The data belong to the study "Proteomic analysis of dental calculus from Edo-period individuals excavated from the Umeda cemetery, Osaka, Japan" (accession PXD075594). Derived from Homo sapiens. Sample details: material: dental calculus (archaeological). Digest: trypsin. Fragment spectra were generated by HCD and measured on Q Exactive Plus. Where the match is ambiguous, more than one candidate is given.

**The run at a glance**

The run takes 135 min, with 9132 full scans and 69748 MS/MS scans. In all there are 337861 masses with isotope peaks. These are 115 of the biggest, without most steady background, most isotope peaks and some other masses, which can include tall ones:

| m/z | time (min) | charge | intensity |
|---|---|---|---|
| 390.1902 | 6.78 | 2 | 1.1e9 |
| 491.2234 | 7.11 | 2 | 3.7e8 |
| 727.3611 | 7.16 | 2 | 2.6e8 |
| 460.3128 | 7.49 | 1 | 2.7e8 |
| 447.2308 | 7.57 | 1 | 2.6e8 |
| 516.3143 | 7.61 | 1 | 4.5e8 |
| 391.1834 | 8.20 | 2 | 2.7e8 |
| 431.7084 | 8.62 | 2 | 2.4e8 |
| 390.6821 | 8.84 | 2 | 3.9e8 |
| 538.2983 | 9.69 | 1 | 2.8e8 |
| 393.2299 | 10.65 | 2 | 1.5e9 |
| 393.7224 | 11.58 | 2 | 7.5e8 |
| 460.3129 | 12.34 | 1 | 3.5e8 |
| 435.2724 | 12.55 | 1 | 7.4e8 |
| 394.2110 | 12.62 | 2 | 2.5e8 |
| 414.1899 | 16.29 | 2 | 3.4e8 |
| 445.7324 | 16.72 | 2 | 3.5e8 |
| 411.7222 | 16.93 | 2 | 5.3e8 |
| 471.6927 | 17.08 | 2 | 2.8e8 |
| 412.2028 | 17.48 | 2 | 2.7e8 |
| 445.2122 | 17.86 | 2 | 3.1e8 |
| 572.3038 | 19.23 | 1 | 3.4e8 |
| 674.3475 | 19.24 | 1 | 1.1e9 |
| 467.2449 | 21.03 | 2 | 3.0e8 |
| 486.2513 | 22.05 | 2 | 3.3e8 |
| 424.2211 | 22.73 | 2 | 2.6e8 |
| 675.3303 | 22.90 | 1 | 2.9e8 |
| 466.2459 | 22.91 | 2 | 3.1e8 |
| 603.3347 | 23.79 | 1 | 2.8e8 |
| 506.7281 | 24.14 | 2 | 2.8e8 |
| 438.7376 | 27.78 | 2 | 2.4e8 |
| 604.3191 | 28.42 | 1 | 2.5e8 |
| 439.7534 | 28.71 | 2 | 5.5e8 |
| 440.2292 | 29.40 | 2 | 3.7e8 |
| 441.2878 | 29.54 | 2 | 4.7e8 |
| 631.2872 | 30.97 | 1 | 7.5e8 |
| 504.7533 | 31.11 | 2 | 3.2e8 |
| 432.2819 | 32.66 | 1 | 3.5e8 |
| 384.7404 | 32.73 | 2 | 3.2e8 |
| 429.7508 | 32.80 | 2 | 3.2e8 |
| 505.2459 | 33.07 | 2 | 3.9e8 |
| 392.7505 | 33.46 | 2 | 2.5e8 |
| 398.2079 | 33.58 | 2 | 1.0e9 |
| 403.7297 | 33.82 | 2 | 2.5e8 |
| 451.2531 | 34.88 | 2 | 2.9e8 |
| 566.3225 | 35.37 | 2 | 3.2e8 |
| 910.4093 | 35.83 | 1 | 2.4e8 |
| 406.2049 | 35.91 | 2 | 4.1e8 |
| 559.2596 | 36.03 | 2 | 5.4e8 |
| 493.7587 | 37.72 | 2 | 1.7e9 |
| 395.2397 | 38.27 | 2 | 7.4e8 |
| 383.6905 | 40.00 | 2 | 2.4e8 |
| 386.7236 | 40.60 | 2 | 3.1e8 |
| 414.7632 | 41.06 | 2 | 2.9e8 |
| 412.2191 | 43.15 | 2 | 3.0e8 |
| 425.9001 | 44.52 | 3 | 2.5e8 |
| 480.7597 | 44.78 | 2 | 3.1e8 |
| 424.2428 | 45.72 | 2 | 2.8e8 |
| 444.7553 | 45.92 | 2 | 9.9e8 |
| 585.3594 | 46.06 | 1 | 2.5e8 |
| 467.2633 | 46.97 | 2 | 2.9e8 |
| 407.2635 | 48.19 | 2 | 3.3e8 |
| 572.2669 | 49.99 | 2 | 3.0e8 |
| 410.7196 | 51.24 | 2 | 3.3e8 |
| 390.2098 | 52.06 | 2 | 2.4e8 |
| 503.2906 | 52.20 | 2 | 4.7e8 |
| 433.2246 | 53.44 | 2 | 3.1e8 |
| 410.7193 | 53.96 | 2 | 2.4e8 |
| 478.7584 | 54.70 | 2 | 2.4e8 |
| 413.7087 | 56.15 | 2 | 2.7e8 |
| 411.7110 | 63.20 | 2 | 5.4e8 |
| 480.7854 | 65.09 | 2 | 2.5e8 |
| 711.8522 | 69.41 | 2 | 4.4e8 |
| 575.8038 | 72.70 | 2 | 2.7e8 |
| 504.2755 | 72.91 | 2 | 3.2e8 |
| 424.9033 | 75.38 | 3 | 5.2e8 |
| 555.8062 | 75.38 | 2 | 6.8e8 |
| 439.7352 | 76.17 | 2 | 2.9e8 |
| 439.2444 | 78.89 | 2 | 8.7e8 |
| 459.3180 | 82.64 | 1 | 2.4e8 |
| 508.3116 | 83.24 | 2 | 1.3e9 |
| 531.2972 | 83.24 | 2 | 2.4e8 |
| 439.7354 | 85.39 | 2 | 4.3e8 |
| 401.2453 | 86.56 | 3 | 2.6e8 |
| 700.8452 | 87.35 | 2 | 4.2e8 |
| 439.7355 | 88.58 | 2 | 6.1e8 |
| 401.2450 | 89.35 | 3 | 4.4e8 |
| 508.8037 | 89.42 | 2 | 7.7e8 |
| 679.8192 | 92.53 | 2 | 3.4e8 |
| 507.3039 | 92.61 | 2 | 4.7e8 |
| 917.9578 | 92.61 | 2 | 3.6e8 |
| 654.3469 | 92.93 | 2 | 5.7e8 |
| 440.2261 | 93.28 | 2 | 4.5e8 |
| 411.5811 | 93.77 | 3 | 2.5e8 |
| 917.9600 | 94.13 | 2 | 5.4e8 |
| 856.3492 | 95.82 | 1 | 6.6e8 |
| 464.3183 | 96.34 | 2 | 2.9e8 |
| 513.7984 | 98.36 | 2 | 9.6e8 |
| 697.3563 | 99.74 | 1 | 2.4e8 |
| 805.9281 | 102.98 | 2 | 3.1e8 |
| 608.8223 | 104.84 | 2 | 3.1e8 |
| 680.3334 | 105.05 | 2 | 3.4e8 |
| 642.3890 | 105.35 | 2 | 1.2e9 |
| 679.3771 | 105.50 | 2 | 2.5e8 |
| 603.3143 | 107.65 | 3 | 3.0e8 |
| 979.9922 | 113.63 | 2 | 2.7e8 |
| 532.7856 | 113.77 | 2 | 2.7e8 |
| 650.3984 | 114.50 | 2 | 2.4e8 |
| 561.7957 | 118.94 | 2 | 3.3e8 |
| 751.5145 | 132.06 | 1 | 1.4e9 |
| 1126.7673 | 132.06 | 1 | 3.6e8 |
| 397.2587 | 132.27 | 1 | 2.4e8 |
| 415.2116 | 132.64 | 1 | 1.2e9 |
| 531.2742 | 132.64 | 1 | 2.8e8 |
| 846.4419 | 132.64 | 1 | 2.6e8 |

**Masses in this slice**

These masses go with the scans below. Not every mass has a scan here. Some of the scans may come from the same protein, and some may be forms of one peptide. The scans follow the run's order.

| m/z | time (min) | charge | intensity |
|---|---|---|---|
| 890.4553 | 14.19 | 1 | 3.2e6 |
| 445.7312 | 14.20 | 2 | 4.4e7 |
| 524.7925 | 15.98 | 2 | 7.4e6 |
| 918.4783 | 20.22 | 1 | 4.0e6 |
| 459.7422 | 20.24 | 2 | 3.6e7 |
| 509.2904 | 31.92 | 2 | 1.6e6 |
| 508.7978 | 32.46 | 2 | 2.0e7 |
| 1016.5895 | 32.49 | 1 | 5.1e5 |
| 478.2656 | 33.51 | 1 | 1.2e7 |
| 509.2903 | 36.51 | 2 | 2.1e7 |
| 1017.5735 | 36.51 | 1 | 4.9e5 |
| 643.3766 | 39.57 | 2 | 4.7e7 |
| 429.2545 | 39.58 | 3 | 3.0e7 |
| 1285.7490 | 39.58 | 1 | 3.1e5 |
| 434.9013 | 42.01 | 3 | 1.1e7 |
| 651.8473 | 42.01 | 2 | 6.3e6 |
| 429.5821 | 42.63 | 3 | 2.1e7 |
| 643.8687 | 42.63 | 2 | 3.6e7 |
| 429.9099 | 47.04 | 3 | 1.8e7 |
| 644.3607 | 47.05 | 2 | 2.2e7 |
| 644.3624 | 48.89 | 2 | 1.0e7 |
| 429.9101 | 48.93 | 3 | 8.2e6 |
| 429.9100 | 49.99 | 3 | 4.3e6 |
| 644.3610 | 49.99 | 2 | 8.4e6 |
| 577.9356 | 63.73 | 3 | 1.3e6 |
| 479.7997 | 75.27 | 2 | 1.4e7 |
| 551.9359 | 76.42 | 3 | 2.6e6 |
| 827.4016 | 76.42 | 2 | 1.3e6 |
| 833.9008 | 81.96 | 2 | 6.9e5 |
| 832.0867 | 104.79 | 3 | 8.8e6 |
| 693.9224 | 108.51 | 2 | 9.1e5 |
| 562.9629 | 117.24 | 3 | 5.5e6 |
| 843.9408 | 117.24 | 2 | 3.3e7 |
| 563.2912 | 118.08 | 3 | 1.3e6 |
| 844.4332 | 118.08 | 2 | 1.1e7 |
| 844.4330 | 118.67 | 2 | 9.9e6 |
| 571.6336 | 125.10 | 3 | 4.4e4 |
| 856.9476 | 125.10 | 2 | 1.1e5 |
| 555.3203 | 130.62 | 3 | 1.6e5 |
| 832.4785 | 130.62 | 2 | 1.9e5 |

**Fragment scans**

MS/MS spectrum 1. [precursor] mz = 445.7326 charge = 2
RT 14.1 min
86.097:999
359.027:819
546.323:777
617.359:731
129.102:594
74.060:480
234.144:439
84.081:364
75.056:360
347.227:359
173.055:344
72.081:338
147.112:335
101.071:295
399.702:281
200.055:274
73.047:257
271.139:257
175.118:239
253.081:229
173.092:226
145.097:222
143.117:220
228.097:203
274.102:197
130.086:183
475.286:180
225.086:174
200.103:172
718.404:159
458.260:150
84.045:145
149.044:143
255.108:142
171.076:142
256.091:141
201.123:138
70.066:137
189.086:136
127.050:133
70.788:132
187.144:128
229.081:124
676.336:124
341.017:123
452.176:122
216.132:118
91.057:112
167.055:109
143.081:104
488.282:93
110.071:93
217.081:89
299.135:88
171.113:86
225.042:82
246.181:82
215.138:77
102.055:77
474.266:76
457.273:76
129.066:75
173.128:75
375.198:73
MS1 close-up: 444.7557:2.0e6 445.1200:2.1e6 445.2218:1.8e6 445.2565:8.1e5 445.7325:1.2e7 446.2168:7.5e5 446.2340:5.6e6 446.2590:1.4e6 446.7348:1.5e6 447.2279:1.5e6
Peptide call: GN(deam)TAAQLSK (confidence 0.98)
Source protein: Leukocyte elastase inhibitor (SERPINB1, P30740)
Annotated peaks:
147.112  y1
234.144  y2
347.227  y3
475.286  y4
546.323  y5
617.359  y6
718.404  y7
173.055  b2
274.102  b3
129.102  y1-H2O
130.086  y1-NH3
216.132  y2-H2O
457.273  y4-H2O
458.260  y4-NH3
256.091  b3-H2O
271.139  internal AAQ
74.060  imm. T
84.045  imm. Q-NH3
84.081  imm. K-NH3
86.097  imm. L/I
101.071  imm. Q

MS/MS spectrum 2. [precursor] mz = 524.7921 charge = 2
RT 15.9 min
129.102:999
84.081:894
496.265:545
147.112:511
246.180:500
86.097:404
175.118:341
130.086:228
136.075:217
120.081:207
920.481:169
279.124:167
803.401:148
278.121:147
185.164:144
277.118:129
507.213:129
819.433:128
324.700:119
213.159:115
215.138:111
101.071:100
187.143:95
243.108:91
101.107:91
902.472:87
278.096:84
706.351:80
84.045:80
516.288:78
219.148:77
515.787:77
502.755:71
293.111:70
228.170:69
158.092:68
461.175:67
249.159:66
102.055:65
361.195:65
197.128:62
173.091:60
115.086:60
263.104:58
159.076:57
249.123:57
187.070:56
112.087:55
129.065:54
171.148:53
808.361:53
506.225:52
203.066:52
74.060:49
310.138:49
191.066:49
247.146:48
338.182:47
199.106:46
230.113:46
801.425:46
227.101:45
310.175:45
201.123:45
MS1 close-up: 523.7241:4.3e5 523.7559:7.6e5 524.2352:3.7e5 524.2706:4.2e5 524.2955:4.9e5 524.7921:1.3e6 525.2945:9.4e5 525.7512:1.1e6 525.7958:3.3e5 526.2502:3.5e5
Peptide call: KTINQW(diox)VK (confidence 0.85)
Source protein: Leukocyte elastase inhibitor (SERPINB1, P30740)
Annotated peaks:
147.112  y1
246.180  y2
706.351  y5
819.433  y6
920.481  y7
803.401  b6
902.472  b7
129.102  y1-H2O
130.086  y1-NH3
228.170  y2-H2O
101.107  a1
515.787  precursor-H2O++
461.175  internal NQW(diox)
74.060  imm. T
84.045  imm. Q-NH3
84.081  imm. K-NH3
86.097  imm. L/I
101.071  imm. Q
516.288  precursor-H2O++ isotope

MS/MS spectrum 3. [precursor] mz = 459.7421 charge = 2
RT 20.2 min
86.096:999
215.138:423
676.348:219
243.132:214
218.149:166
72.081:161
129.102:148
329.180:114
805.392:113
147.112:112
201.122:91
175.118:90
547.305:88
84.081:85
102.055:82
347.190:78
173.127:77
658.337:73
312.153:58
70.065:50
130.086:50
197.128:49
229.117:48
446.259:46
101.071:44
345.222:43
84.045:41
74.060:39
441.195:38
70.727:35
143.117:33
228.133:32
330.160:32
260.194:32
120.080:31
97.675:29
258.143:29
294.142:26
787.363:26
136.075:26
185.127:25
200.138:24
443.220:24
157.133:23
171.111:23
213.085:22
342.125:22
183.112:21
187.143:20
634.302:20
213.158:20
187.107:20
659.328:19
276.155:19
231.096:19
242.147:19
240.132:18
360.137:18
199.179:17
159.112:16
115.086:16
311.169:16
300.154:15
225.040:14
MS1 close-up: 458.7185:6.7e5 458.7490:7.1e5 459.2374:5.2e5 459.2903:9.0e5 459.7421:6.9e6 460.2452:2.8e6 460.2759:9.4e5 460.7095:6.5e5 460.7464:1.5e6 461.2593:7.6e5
Peptide call: LEETVQ(deam)AK (confidence 0.99)
Source protein: Coronin-1A (CORO1A, P31146)
Annotated peaks:
147.112  y1
218.149  y2
347.190  y3
446.259  y4
547.305  y5
676.348  y6
805.392  y7
243.132  b2
129.102  y1-H2O
130.086  y1-NH3
200.138  y2-H2O
201.122  y2-NH3
329.180  y3-H2O
330.160  y3-NH3
658.337  y6-H2O
659.328  y6-NH3
215.138  a2
213.085  internal ET-H2O
229.117  internal VQ(deam)
231.096  internal ET
300.154  internal VQ(deam)A
342.125  internal EET-H2O
360.137  internal EET
72.081  imm. V
74.060  imm. T
84.045  imm. E-H2O
84.081  imm. K-NH3
86.096  imm. L/I
102.055  imm. E

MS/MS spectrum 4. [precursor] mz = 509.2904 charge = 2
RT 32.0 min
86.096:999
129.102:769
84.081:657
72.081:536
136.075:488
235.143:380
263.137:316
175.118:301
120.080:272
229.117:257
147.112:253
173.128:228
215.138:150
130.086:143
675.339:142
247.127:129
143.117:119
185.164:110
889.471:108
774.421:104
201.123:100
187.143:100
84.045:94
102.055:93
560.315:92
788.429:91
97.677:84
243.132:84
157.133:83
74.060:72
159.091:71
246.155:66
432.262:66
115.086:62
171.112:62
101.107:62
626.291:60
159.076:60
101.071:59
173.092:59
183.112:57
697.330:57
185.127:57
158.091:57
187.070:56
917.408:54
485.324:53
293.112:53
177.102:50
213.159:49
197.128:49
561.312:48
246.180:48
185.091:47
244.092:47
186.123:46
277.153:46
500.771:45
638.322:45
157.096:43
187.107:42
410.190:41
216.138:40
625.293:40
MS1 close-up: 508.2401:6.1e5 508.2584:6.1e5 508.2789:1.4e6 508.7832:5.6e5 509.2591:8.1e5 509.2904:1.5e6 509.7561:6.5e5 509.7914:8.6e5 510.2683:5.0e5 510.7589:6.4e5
Relative to scan 2, this peptide measures about 31.00 Da lighter. The peaks in common include scan 2's y1 and y2. Shifted by that mass: that scan's y5 to 675.339, y6 to 788.429, y7 to 889.471.
Peptide call: KTIN(deam)QWVK (confidence 0.90); or KTINQ(deam)WVK (confidence 0.05)
Too few site-determining ions to place the modification firmly.
Source protein: Leukocyte elastase inhibitor (SERPINB1, P30740)
Annotated peaks for the first candidate:
147.112  y1
246.180  y2
432.262  y3
560.315  y4
675.339  y5
788.429  y6
889.471  y7
129.102  y1-H2O
130.086  y1-NH3
101.107  a1
500.771  precursor-NH3++
72.081  imm. V
74.060  imm. T
84.045  imm. Q-NH3
84.081  imm. K-NH3
86.096  imm. L/I
101.071  imm. Q
159.091  imm. W

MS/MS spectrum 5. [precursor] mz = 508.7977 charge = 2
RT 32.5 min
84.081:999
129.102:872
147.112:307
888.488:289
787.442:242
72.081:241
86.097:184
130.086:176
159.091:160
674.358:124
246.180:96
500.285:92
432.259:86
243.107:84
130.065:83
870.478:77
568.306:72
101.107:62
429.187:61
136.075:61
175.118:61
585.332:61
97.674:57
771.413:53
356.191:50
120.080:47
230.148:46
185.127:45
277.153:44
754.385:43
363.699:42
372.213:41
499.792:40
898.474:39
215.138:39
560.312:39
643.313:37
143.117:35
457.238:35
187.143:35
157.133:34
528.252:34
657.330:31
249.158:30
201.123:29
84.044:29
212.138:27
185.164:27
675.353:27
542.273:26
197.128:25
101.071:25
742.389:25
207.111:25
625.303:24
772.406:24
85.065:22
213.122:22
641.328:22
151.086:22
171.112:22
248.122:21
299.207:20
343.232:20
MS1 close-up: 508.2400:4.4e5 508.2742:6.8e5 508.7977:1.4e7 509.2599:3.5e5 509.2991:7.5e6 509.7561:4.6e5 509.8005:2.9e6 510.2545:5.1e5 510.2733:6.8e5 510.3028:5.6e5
Relative to scan 4, the neutral mass is about 0.99 Da lighter. Shared peaks include scan 4's y1, y2, y3 and y4. Shifted by that mass: that scan's y5 to 674.358, y6 to 787.442, y7 to 888.488.
Peptide call: KTINQWVK (confidence 0.99)
Source protein: Leukocyte elastase inhibitor (SERPINB1, P30740)
Annotated peaks:
147.112  y1
246.180  y2
432.259  y3
560.312  y4
674.358  y5
787.442  y6
888.488  y7
230.148  b2
343.232  b3
585.332  b5
771.413  b6
870.478  b7
129.102  y1-H2O
130.086  y1-NH3
657.330  y5-NH3
212.138  b2-H2O
213.122  b2-NH3
568.306  b5-NH3
754.385  b6-NH3
101.107  a1
499.792  precursor-H2O++
500.285  precursor-NH3++
187.143  internal TI-CO
197.128  internal TI-H2O
215.138  internal TI
243.107  internal NQ
356.191  internal INQ
429.187  internal NQW
457.238  internal TINQ
528.252  internal NQWV
72.081  imm. V
84.044  imm. Q-NH3
84.081  imm. K-NH3
86.097  imm. L/I
101.071  imm. Q
159.091  imm. W

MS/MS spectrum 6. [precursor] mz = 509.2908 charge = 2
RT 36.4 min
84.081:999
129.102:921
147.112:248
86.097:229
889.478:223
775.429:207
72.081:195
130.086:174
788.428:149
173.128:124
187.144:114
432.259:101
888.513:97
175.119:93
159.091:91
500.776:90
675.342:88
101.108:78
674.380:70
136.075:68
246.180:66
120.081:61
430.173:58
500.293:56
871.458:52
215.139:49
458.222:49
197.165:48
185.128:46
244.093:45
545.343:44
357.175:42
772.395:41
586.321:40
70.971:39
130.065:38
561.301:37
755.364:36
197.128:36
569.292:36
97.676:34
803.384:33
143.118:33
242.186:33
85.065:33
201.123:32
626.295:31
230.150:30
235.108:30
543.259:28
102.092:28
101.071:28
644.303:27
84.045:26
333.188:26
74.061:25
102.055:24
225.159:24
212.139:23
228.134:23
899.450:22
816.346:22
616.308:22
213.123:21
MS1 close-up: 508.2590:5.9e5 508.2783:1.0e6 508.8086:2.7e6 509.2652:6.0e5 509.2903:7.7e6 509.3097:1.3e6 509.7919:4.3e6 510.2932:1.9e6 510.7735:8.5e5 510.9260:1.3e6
Same precursor as scan 4, but 4 min later. A modification may sit on another residue here, which would move the fragments between the two sites. Recurring here: scan 4's y1, y2, y3, y5, y6 and y7.
Peptide call: KTINQ(deam)WVK (confidence 0.95)
Source protein: Leukocyte elastase inhibitor (SERPINB1, P30740)
Annotated peaks:
147.112  y1
246.180  y2
432.259  y3
561.301  y4
675.342  y5
788.428  y6
889.478  y7
230.150  b2
586.321  b5
772.395  b6
871.458  b7
129.102  y1-H2O
130.086  y1-NH3
212.139  b2-H2O
213.123  b2-NH3
569.292  b5-NH3
755.364  b6-NH3
101.108  a1
500.776  precursor-NH3++
357.175  internal INQ(deam)
430.173  internal NQ(deam)W
458.222  internal TINQ(deam)
72.081  imm. V
74.061  imm. T
84.081  imm. K-NH3
86.097  imm. L/I
159.091  imm. W

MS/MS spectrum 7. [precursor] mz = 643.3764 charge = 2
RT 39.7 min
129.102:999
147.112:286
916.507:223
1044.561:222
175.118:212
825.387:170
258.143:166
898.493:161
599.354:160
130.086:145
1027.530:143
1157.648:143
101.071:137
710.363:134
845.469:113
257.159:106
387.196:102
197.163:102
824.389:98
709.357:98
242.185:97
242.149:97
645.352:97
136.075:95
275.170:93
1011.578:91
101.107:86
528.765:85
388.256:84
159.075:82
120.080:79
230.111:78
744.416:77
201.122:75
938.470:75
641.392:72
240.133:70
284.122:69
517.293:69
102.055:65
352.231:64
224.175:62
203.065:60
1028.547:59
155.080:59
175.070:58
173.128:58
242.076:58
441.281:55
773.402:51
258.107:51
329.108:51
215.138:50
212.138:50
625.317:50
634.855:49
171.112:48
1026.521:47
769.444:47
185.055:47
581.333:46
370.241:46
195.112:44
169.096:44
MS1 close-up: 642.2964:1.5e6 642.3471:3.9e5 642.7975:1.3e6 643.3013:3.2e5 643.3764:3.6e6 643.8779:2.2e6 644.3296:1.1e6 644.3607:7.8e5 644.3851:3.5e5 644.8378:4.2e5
Peptide call: KLQATVQELQK (confidence 0.99)
Source protein: Coronin-1A (CORO1A, P31146)
Annotated peaks:
147.112  y1
275.170  y2
388.256  y3
517.293  y4
645.352  y5
744.416  y6
845.469  y7
916.507  y8
1044.561  y9
1157.648  y10
242.185  b2
370.241  b3
441.281  b4
641.392  b6
769.444  b7
898.493  b8
1011.578  b9
129.102  y1-H2O
130.086  y1-NH3
257.159  y2-H2O
258.143  y2-NH3
1027.530  y9-NH3
224.175  b2-H2O
352.231  b3-H2O
101.107  a1
634.855  precursor-NH3++
101.071  imm. Q
102.055  imm. E

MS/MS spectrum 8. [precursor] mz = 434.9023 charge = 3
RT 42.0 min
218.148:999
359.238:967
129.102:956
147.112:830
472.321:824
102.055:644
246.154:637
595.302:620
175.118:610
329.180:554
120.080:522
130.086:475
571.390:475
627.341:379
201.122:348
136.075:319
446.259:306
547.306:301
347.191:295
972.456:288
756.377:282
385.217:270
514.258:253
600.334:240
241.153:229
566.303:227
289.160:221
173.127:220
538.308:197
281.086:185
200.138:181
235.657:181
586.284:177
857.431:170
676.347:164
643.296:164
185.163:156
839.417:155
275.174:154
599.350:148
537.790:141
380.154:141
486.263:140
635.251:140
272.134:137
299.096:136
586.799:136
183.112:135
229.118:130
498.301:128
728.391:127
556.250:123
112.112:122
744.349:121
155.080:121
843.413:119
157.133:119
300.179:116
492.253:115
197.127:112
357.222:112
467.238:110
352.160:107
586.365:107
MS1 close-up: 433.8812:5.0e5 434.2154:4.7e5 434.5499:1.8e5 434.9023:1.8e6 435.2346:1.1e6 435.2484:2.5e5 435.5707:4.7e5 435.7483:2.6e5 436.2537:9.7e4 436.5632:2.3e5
Relative to scan 3, this peptide measures about 384.22 Da heavier. Recurring here: scan 3's y1, y2, y3, y4, y5 and y6. Moved by the same mass: that scan's b2 to 627.341 (b5 here).
Peptide call: LDRLEETVQ(deam)AK (confidence 0.99)
Source protein: Coronin-1A (CORO1A, P31146)
Annotated peaks:
147.112  y1
218.148  y2
347.191  y3
446.259  y4
547.306  y5
676.347  y6
537.790  y9++
595.302  y10++
229.118  b2
385.217  b3
498.301  b4
627.341  b5
857.431  b7
129.102  y1-H2O
130.086  y1-NH3
200.138  y2-H2O
329.180  y3-H2O
839.417  b7-H2O
201.122  a2
357.222  a3
599.350  a5
514.258  internal DRLE
102.055  imm. E

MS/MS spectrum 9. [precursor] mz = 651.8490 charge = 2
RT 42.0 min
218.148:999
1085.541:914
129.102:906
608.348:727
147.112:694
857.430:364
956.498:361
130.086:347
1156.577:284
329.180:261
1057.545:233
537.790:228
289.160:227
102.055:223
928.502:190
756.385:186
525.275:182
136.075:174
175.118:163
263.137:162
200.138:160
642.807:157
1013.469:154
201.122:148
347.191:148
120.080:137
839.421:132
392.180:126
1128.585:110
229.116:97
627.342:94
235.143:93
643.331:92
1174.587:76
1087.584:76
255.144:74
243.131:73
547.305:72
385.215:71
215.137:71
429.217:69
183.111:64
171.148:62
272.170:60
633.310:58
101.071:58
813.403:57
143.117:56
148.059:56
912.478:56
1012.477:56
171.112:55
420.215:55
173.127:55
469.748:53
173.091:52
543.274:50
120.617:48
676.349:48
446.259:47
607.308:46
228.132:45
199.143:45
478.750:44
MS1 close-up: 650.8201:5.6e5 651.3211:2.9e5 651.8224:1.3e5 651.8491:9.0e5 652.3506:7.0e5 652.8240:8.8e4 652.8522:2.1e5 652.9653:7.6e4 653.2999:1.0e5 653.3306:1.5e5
Same neutral mass as scan 8, in a different charge state and at about the same time. Shared peaks include scan 8's b7, y1, y2, y3, y4, y5, y6 and y9++.
Peptide call: LDRLEETVQ(deam)AK (confidence 0.99)
Source protein: Coronin-1A (CORO1A, P31146)
Annotated peaks:
147.112  y1
218.148  y2
347.191  y3
446.259  y4
547.305  y5
676.349  y6
537.790  y9++
229.116  b2
385.215  b3
627.342  b5
756.385  b6
857.430  b7
429.217  b7++
956.498  b8
478.750  b8++
1085.541  b9
543.274  b9++
1156.577  b10
129.102  y1-H2O
130.086  y1-NH3
200.138  y2-H2O
329.180  y3-H2O
1057.545  y9-NH3
839.421  b7-H2O
420.215  b7-H2O++
469.748  b8-H2O++
201.122  a2
928.502  a8
1128.585  a10
643.331  precursor-NH3++
215.137  internal LE-CO
243.131  internal LE
102.055  imm. E

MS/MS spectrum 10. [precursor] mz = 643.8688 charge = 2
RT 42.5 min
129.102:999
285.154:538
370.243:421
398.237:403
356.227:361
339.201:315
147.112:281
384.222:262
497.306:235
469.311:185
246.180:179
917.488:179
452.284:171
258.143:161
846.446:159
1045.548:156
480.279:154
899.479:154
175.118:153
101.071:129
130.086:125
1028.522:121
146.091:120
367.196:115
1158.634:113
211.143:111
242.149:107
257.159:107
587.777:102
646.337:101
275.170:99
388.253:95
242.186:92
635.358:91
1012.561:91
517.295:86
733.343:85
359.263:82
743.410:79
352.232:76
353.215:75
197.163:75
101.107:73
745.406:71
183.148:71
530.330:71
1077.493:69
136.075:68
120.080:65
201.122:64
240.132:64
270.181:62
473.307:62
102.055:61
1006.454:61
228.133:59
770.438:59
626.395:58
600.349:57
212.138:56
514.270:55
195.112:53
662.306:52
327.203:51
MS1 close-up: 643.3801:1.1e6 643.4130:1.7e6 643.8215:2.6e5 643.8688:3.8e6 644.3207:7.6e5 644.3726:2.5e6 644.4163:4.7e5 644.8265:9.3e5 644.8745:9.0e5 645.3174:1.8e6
Relative to scan 7, the neutral mass is about 0.98 Da heavier. Shared peaks include that scan's b2, b3, y1, y2, y3 and y4. Shifted by that mass: that scan's b7 to 770.438, b8 to 899.479, b9 to 1012.561, y5 to 646.337, y6 to 745.406.
Peptide call: KLQATVQ(deam)ELQK (confidence 0.99)
Source protein: Coronin-1A (CORO1A, P31146)
Annotated peaks:
147.112  y1
275.170  y2
388.253  y3
517.295  y4
646.337  y5
745.406  y6
846.446  y7
917.488  y8
1045.548  y9
1158.634  y10
242.186  b2
370.243  b3
770.438  b7
899.479  b8
1012.561  b9
129.102  y1-H2O
130.086  y1-NH3
257.159  y2-H2O
258.143  y2-NH3
1028.522  y9-NH3
514.270  y9-H2O++
352.232  b3-H2O
353.215  b3-NH3
101.107  a1
635.358  precursor-NH3++
101.071  imm. Q
102.055  imm. E

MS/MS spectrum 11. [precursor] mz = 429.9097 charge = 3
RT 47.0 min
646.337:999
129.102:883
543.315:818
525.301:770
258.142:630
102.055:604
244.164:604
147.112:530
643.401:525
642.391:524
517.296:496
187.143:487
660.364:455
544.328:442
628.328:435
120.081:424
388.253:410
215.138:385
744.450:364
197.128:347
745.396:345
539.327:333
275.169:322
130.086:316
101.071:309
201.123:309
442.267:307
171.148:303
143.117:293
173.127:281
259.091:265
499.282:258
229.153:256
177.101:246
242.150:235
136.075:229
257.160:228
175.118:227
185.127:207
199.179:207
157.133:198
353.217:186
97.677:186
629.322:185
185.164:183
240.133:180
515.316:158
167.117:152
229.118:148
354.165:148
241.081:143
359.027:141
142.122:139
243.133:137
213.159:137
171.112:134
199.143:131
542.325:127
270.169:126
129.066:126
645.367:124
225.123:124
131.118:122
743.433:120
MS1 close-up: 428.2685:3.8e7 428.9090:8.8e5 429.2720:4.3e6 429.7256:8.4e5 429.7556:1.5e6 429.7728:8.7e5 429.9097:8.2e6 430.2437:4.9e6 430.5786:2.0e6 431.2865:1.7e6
Relative to scan 10, the neutral mass is about 0.98 Da heavier. Recurring here: scan 10's y1, y2, y3, y4, y5 and y6.
Peptide call: KLQ(deam)ATVQ(deam)ELQK (confidence 0.95)
Source protein: Coronin-1A (CORO1A, P31146)
Annotated peaks:
147.112  y1
275.169  y2
388.253  y3
517.296  y4
646.337  y5
745.396  y6
442.267  b4
543.315  b5
642.391  b6
129.102  y1-H2O
130.086  y1-NH3
257.160  y2-H2O
258.142  y2-NH3
499.282  y4-H2O
628.328  y5-H2O
629.322  y5-NH3
353.217  b3-H2O
525.301  b5-H2O
515.316  a5
101.071  imm. Q
102.055  imm. E

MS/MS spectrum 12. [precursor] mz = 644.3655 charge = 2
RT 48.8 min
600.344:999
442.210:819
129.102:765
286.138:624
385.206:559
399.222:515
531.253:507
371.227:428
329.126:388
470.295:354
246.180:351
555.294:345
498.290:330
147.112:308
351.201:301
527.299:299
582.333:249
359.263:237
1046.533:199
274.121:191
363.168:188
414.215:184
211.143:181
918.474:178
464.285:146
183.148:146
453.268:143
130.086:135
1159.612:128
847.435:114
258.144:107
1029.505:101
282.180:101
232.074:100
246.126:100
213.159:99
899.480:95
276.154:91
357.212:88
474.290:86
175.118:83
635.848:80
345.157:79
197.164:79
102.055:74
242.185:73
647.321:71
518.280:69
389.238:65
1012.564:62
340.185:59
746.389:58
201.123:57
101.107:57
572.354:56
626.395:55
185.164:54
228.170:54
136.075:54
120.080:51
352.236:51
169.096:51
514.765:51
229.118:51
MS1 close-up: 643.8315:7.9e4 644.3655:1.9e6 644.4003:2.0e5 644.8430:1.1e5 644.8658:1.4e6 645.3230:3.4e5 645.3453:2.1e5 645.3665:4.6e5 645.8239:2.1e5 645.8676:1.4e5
Compared with scan 10, the neutral mass is about 0.99 Da heavier. Recurring here: scan 10's b2, b8, b9 and y1. Shifted by that mass: that scan's y3 to 389.238, y4 to 518.280, y5 to 647.321, y6 to 746.389, y7 to 847.435.
Peptide call: KLQATVQ(deam)ELQ(deam)K (confidence 0.90)
Source protein: Coronin-1A (CORO1A, P31146)
Annotated peaks:
147.112  y1
276.154  y2
389.238  y3
518.280  y4
647.321  y5
746.389  y6
847.435  y7
918.474  y8
1046.533  y9
1159.612  y10
242.185  b2
899.480  b8
1012.564  b9
129.102  y1-H2O
130.086  y1-NH3
258.144  y2-H2O
371.227  y3-H2O
1029.505  y9-NH3
514.765  y9-H2O++
352.236  b3-H2O
101.107  a1
635.848  precursor-NH3++
102.055  imm. E

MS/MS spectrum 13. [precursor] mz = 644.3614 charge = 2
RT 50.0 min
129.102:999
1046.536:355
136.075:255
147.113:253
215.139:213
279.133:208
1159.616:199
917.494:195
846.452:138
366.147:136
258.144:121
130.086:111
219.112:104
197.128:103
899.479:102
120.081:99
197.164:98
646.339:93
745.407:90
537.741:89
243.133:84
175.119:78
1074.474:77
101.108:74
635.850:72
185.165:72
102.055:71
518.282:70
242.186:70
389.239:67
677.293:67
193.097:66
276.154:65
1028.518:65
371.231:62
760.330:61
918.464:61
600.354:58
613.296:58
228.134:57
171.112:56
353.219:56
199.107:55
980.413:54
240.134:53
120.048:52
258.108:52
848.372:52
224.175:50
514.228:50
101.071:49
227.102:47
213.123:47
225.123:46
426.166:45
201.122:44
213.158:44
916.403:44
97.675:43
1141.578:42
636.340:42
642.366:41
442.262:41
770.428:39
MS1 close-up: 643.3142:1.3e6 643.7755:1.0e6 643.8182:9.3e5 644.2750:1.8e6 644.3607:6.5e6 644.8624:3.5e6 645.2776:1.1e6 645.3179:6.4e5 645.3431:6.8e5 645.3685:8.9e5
Same neutral mass as scan 11, at another charge, but 3 min later. A modification may sit on another residue here, which would move the fragments between the two sites. The peaks in common include that scan's b4, y1, y5 and y6.
Peptide call: KLQ(deam)ATVQELQ(deam)K (confidence 0.99)
Source protein: Coronin-1A (CORO1A, P31146)
Annotated peaks:
147.113  y1
276.154  y2
389.239  y3
518.282  y4
646.339  y5
745.407  y6
846.452  y7
917.494  y8
1046.536  y9
1159.616  y10
242.186  b2
371.231  b3
442.262  b4
899.479  b8
129.102  y1-H2O
130.086  y1-NH3
258.144  y2-H2O
1028.518  y9-H2O
224.175  b2-H2O
353.219  b3-H2O
101.108  a1
635.850  precursor-NH3++
101.071  imm. Q
102.055  imm. E

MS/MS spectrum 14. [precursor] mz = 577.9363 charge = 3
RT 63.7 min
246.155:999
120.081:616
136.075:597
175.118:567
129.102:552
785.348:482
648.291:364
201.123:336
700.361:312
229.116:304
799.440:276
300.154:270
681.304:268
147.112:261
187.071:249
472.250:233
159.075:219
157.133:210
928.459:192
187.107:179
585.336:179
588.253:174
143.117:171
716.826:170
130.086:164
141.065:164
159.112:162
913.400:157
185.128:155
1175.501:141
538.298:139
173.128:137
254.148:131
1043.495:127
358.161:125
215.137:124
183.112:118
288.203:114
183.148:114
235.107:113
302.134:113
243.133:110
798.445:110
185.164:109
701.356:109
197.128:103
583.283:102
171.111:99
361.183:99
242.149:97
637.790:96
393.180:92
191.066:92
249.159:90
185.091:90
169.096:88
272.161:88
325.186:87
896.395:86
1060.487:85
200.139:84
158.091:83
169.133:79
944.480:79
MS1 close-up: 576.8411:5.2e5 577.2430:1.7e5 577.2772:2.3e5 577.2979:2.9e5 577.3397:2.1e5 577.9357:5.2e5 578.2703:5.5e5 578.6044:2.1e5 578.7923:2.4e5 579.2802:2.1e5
Peptide call: ADLASVDFQHASEDAR (confidence 0.99)
Source protein: Leukocyte elastase inhibitor (SERPINB1, P30740)
Annotated peaks:
175.118  y1
246.155  y2
361.183  y3
648.291  y6
785.348  y7
393.180  y7++
913.400  y8
1060.487  y9
1175.501  y10
588.253  y10++
637.790  y11++
681.304  y12++
716.826  y13++
187.071  b2
300.154  b3
158.091  y1-NH3
896.395  y8-NH3
159.075  a2
272.161  a3
157.133  internal LA-CO
159.112  internal SV-CO
169.096  internal SV-H2O
185.128  internal LA
187.107  internal SV
201.123  internal DL-CO
229.116  internal DL
302.134  internal SVD
120.081  imm. F

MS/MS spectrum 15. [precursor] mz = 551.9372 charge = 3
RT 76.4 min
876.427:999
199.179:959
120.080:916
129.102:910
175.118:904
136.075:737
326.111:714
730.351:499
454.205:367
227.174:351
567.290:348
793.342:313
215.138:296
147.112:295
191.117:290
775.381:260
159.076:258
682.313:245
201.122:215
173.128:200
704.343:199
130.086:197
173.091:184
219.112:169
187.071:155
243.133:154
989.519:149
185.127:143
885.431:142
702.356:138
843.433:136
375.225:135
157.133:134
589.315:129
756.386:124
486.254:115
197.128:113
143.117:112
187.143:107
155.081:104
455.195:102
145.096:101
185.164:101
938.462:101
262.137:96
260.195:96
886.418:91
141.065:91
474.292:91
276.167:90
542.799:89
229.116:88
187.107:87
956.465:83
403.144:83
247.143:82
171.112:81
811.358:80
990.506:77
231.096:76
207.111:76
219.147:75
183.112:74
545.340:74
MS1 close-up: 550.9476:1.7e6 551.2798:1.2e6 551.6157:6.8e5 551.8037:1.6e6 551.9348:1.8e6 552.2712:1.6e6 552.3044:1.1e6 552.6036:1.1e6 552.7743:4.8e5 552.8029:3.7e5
Peptide call: KFAYGYIEDLKC(triox)R (confidence 0.90)
Source protein: Leukocyte elastase inhibitor (SERPINB1, P30740)
Annotated peaks:
175.118  y1
326.111  y2
454.205  y3
682.313  y5
811.358  y6
276.167  b2
567.290  b5
730.351  b6
843.433  b7
793.342  y6-H2O
702.356  a6
486.254  internal EDLK
120.080  imm. F
136.075  imm. Y

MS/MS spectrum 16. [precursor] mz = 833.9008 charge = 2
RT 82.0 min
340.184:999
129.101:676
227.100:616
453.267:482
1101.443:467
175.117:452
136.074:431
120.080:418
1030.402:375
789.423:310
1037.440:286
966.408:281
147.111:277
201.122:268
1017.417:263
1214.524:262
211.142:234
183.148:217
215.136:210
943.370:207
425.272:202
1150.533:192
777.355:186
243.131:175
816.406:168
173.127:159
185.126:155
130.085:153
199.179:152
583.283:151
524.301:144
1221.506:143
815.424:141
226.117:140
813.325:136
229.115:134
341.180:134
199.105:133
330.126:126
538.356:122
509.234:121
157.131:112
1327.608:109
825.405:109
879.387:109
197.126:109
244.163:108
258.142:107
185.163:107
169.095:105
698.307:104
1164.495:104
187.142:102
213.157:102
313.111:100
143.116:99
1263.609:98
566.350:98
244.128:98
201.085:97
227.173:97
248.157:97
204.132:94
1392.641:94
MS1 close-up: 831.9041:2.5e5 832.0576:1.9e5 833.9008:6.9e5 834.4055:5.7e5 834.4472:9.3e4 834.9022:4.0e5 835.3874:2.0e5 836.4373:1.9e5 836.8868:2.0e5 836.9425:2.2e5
Peptide call: IPELLASGM(diox)VDNM(ox)TK (confidence 0.85)
Source protein: Leukocyte elastase inhibitor (SERPINB1, P30740)
Annotated peaks:
147.111  y1
248.157  y2
509.234  y4
943.370  y8
1030.402  y9
1101.443  y10
1214.524  y11
1327.608  y12
777.355  y14++
211.142  b2
340.184  b3
453.267  b4
566.350  b5
129.101  y1-H2O
130.085  y1-NH3
966.408  y9-CH4SO
1037.440  y10-CH4SO
1150.533  y11-CH4SO
1263.609  y12-CH4SO
183.148  a2
425.272  a4
538.356  a5
524.301  internal PELLA

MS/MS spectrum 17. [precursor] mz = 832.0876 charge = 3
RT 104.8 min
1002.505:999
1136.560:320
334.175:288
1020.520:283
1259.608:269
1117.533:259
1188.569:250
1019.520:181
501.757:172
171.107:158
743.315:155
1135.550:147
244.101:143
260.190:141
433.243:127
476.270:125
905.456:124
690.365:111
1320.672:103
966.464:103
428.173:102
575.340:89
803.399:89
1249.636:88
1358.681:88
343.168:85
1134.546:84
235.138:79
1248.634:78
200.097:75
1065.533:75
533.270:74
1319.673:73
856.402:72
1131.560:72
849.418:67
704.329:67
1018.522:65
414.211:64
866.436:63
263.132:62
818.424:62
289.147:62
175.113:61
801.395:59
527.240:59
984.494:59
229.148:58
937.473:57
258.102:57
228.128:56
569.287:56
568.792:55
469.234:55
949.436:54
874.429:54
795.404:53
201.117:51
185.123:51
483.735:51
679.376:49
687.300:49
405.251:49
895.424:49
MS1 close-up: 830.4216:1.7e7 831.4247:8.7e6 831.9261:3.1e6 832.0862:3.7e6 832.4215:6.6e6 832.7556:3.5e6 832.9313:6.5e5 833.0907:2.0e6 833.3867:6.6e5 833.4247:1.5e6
Peptide call: no reliable match

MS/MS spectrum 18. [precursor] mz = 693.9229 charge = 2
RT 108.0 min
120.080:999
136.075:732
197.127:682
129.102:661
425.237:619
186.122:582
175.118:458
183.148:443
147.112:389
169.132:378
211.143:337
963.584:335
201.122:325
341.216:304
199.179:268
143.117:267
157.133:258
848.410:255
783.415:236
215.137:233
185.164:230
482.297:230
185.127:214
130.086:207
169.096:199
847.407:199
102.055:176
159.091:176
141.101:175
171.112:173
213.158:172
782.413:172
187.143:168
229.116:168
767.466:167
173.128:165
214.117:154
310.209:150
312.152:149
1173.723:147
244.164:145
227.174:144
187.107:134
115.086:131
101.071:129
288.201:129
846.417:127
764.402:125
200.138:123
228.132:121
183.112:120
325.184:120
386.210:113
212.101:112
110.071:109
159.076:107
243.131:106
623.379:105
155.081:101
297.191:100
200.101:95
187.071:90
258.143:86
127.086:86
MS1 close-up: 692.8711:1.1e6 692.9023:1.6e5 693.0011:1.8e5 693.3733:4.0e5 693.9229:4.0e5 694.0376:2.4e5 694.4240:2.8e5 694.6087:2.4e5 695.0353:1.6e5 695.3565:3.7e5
Peptide call: NVPLPVIAELPPK (confidence 0.75)
Source protein: Immunoglobulin heavy constant mu (IGHM, P01871) (or a close relative), if the peptide is right
Annotated peaks:
147.112  y1
244.164  y2
341.216  y3
767.466  y7
963.584  y9
482.297  y9++
1173.723  y11
214.117  b2
129.102  y1-H2O
130.086  y1-NH3
186.122  a2
102.055  imm. E

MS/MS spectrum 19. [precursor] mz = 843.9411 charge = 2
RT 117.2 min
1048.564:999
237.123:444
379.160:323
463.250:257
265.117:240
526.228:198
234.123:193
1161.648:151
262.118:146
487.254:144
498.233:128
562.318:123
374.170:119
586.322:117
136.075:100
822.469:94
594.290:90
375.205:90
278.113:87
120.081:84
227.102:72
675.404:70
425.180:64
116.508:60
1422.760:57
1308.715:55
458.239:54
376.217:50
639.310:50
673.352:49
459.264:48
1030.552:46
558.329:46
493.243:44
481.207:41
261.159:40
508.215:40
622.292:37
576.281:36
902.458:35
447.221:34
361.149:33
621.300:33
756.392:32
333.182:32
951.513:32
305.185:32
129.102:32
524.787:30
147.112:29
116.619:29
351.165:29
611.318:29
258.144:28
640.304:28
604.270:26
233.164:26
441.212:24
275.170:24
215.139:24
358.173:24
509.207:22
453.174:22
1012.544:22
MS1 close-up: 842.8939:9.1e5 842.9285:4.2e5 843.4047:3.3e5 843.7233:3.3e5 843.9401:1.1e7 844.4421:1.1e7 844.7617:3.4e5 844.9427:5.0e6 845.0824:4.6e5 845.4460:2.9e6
Peptide call: TYNFLPEFLVSTQK (confidence 0.99)
Source protein: Leukocyte elastase inhibitor (SERPINB1, P30740)
Annotated peaks:
147.112  y1
275.170  y2
376.217  y3
463.250  y4
562.318  y5
675.404  y6
822.469  y7
951.513  y8
1048.564  y9
524.787  y9++
1161.648  y10
1308.715  y11
1422.760  y12
265.117  b2
379.160  b3
526.228  b4
639.310  b5
129.102  y1-H2O
258.144  y2-NH3
1030.552  y9-H2O
361.149  b3-H2O
508.215  b4-H2O
509.207  b4-NH3
621.300  b5-H2O
237.123  a2
351.165  a3
498.233  a4
611.318  a5
227.102  internal PE
233.164  internal FL-CO
234.123  internal NF-CO
261.159  internal FL
262.118  internal NF
278.113  internal YN
374.170  internal PEF
425.180  internal YNF
487.254  internal FLPE
586.322  internal PEFLV
673.352  internal PEFLVS
120.081  imm. F
136.075  imm. Y

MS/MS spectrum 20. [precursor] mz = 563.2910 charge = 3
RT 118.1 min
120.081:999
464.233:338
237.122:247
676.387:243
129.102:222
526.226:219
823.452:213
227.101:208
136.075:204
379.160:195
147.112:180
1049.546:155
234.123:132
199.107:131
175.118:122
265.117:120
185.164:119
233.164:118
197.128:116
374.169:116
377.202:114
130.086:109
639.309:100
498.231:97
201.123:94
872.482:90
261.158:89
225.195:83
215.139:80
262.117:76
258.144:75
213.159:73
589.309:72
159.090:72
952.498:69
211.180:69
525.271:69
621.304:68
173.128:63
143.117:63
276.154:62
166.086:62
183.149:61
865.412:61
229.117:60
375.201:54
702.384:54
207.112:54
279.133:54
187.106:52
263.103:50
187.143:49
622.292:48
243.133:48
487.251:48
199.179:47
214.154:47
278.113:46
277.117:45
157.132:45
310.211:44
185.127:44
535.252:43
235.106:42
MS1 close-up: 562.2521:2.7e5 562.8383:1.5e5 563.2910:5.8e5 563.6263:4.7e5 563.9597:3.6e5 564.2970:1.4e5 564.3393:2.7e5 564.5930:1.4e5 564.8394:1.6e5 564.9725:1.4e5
Compared with scan 19, the neutral mass is about 0.98 Da heavier. The peaks in common include scan 19's b2, b3, b4, b5 and y1. Moved by the same mass: that scan's y2 to 276.154, y3 to 377.202, y4 to 464.233, y6 to 676.387, y7 to 823.452.
Peptide call: TYNFLPEFLVSTQ(deam)K (confidence 0.99)
Source protein: Leukocyte elastase inhibitor (SERPINB1, P30740)
Annotated peaks:
147.112  y1
276.154  y2
377.202  y3
464.233  y4
676.387  y6
823.452  y7
952.498  y8
1049.546  y9
525.271  y9++
265.117  b2
379.160  b3
526.226  b4
639.309  b5
865.412  b7
129.102  y1-H2O
130.086  y1-NH3
258.144  y2-H2O
621.304  b5-H2O
237.122  a2
498.231  a4
185.164  internal LV-CO
187.106  internal VS
199.107  internal PE-CO
213.159  internal LV
227.101  internal PE
233.164  internal FL-CO
234.123  internal NF-CO
261.158  internal FL
262.117  internal NF
277.117  internal EF
278.113  internal YN
374.169  internal PEF
375.201  internal NFL
487.251  internal FLPE
120.081  imm. F
136.075  imm. Y

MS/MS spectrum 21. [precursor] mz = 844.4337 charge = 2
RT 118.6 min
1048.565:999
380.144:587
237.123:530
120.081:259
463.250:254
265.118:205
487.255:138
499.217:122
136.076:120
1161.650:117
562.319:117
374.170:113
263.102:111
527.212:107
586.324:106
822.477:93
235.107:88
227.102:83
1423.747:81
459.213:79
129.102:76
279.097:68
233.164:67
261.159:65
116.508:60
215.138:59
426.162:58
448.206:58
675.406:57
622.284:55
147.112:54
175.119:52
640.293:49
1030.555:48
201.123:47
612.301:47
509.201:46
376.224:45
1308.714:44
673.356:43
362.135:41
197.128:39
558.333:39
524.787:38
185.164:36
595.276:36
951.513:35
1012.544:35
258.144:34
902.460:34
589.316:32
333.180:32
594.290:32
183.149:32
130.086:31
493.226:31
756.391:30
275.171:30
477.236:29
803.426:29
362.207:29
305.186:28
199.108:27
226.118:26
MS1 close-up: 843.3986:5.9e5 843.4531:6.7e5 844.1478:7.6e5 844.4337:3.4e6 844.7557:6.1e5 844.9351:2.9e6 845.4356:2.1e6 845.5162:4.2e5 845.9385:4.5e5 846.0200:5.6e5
Relative to scan 19, the neutral mass is about 0.99 Da heavier. The peaks in common include scan 19's y5, y6, y7, y8, y9, y9++, y10 and y11. Shifted by that mass: scan 19's b3 to 380.144, b4 to 527.212, b5 to 640.293, y12 to 1423.747.
Peptide call: TYN(deam)FLPEFLVSTQK (confidence 0.99)
Source protein: Leukocyte elastase inhibitor (SERPINB1, P30740)
Annotated peaks:
147.112  y1
275.171  y2
463.250  y4
562.319  y5
675.406  y6
822.477  y7
951.513  y8
1048.565  y9
524.787  y9++
1161.650  y10
1308.714  y11
1423.747  y12
265.118  b2
380.144  b3
527.212  b4
640.293  b5
129.102  y1-H2O
130.086  y1-NH3
258.144  y2-NH3
1030.555  y9-H2O
362.135  b3-H2O
509.201  b4-H2O
622.284  b5-H2O
237.123  a2
499.217  a4
612.301  a5
199.108  internal PE-CO
227.102  internal PE
233.164  internal FL-CO
235.107  internal N(deam)F-CO
261.159  internal FL
263.102  internal N(deam)F
279.097  internal YN(deam)
374.170  internal PEF
426.162  internal YN(deam)F
487.255  internal FLPE
586.324  internal PEFLV
673.356  internal PEFLVS
120.081  imm. F
136.076  imm. Y

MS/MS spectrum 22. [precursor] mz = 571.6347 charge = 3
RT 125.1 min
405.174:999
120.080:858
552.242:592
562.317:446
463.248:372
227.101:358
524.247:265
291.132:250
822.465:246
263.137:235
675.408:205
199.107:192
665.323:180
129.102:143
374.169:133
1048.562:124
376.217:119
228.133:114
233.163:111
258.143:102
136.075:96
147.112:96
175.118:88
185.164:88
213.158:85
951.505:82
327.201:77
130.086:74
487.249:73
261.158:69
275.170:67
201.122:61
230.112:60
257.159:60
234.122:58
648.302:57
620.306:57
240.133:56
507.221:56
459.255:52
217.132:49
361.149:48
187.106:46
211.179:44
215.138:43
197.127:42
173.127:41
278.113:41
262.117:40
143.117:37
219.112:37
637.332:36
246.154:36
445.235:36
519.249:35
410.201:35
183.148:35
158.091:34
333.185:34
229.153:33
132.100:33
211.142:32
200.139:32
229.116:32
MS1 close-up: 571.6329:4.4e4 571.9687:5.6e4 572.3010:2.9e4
Compared with scan 19, the neutral mass is about 26.01 Da heavier. Recurring here: scan 19's y1, y2, y3, y4, y5, y7, y8 and y9. Shifted by that mass: that scan's b2 to 291.132, b3 to 405.174, b4 to 552.242, b5 to 665.323.
Peptide call: (+26)-TYNFLPEFLVSTQK (confidence 0.85)
Source protein: Leukocyte elastase inhibitor (SERPINB1, P30740)
Annotated peaks:
147.112  y1
275.170  y2
376.217  y3
463.248  y4
562.317  y5
822.465  y7
951.505  y8
1048.562  y9
291.132  b2
405.174  b3
552.242  b4
665.323  b5
129.102  y1-H2O
130.086  y1-NH3
257.159  y2-H2O
258.143  y2-NH3
445.235  y4-H2O
648.302  b5-NH3
263.137  a2
524.247  a4
637.332  a5
183.148  internal LP-CO
185.164  internal LV-CO
187.106  internal VS
199.107  internal PE-CO
211.142  internal LP
213.158  internal LV
227.101  internal PE
230.112  internal TQ
233.163  internal FL-CO
234.122  internal NF-CO
261.158  internal FL
262.117  internal NF
278.113  internal YN
374.169  internal PEF
487.249  internal FLPE
120.080  imm. F
136.075  imm. Y

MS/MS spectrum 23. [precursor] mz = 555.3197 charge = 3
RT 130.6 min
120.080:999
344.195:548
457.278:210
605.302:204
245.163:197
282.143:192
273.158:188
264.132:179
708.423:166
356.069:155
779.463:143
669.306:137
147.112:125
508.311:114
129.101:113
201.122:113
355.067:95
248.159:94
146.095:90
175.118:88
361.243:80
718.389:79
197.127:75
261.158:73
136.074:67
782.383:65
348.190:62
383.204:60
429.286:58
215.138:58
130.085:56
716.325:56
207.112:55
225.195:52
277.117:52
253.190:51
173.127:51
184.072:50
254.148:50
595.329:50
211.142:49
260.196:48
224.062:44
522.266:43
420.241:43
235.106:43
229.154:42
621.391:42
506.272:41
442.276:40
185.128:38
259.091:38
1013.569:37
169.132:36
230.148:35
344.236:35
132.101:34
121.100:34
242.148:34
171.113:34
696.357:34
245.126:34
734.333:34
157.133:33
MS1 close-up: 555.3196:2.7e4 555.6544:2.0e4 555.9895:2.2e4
Peptide call: (+26)-VFAIPPSFASIFLTK (confidence 0.90)
Source protein: Immunoglobulin heavy constant mu (IGHM, P01871) (or a close relative)
Annotated peaks:
147.112  y1
248.159  y2
361.243  y3
508.311  y4
621.391  y5
708.423  y6
779.463  y7
1013.569  y9
273.158  b2
344.195  b3
457.278  b4
129.101  y1-H2O
130.085  y1-NH3
230.148  y2-H2O
595.329  y11-H2O++
245.163  a2
429.286  a4
157.133  internal AI-CO
173.127  internal SI-CO
185.128  internal AI
197.127  internal LT-H2O
201.122  internal SI
207.112  internal SF-CO
211.142  internal IP
215.138  internal LT
235.106  internal SF
261.158  internal IF
264.132  internal PPS-H2O
282.143  internal PPS
348.190  internal SIF
120.080  imm. F

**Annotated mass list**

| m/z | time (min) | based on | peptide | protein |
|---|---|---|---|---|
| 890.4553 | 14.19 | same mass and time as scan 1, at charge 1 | GN(deam)TAAQLSK | SERPINB1 |
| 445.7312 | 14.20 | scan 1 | GN(deam)TAAQLSK | SERPINB1 |
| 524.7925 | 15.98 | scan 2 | KTINQW(diox)VK | SERPINB1 |
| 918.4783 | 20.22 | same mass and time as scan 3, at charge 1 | LEETVQ(deam)AK | CORO1A |
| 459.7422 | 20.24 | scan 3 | LEETVQ(deam)AK | CORO1A |
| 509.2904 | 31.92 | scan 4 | KTIN(deam)QWVK (site uncertain) | SERPINB1 |
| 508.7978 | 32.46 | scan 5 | KTINQWVK | SERPINB1 |
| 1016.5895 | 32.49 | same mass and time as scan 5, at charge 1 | KTINQWVK | SERPINB1 |
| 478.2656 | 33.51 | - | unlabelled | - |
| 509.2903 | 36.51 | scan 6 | KTINQ(deam)WVK | SERPINB1 |
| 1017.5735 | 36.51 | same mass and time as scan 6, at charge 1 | KTINQ(deam)WVK | SERPINB1 |
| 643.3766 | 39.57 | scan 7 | KLQATVQELQK | CORO1A |
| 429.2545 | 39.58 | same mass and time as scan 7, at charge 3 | KLQATVQELQK | CORO1A |
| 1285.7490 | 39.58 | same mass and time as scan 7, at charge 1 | KLQATVQELQK | CORO1A |
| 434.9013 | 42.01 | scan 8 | LDRLEETVQ(deam)AK | CORO1A |
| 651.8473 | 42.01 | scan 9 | LDRLEETVQ(deam)AK | CORO1A |
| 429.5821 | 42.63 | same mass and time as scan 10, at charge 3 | KLQATVQ(deam)ELQK | CORO1A |
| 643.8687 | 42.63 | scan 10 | KLQATVQ(deam)ELQK | CORO1A |
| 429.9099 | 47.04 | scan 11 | KLQ(deam)ATVQ(deam)ELQK | CORO1A |
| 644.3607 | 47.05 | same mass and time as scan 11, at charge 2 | KLQ(deam)ATVQ(deam)ELQK | CORO1A |
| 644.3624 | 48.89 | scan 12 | KLQATVQ(deam)ELQ(deam)K | CORO1A |
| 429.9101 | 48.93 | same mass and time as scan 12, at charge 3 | KLQATVQ(deam)ELQ(deam)K | CORO1A |
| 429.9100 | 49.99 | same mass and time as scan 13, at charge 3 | KLQ(deam)ATVQELQ(deam)K | CORO1A |
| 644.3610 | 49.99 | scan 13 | KLQ(deam)ATVQELQ(deam)K | CORO1A |
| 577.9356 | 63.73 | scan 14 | ADLASVDFQHASEDAR | SERPINB1 |
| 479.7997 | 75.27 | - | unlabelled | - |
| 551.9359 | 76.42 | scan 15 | KFAYGYIEDLKC(triox)R | SERPINB1 |
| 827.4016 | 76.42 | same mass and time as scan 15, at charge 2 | KFAYGYIEDLKC(triox)R | SERPINB1 |
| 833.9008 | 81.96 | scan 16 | IPELLASGM(diox)VDNM(ox)TK | SERPINB1 |
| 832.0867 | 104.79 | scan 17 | unlabelled | - |
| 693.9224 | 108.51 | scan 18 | NVPLPVIAELPPK (uncertain) | IGHM (or a close relative), if the peptide is right |
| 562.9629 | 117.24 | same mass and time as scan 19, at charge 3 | TYNFLPEFLVSTQK | SERPINB1 |
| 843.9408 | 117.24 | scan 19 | TYNFLPEFLVSTQK | SERPINB1 |
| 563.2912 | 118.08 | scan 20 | TYNFLPEFLVSTQ(deam)K | SERPINB1 |
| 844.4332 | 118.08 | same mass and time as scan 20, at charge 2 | TYNFLPEFLVSTQ(deam)K | SERPINB1 |
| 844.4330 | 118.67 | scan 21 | TYN(deam)FLPEFLVSTQK | SERPINB1 |
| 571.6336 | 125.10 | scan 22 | (+26)-TYNFLPEFLVSTQK | SERPINB1 |
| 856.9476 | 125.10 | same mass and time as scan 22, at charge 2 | (+26)-TYNFLPEFLVSTQK | SERPINB1 |
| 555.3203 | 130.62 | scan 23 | (+26)-VFAIPPSFASIFLTK | IGHM (or a close relative) |
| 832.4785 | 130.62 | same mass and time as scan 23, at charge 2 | (+26)-VFAIPPSFASIFLTK | IGHM (or a close relative) |

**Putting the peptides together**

- Scans 1, 2, 4, 5, 6, 14, 15, 16, 19, 20, 21 and 22: 6 peptides of Leukocyte elastase inhibitor (SERPINB1, P30740). These scans cover residues 48-56, 97-110, 114-137, 144-158 and 203-215 of its 379 residues.
- Scans 3, 7, 8, 9, 10, 11, 12 and 13: 3 peptides of Coronin-1A (CORO1A, P31146). These scans cover residues 439-449 and 451-461 of its 461 residues.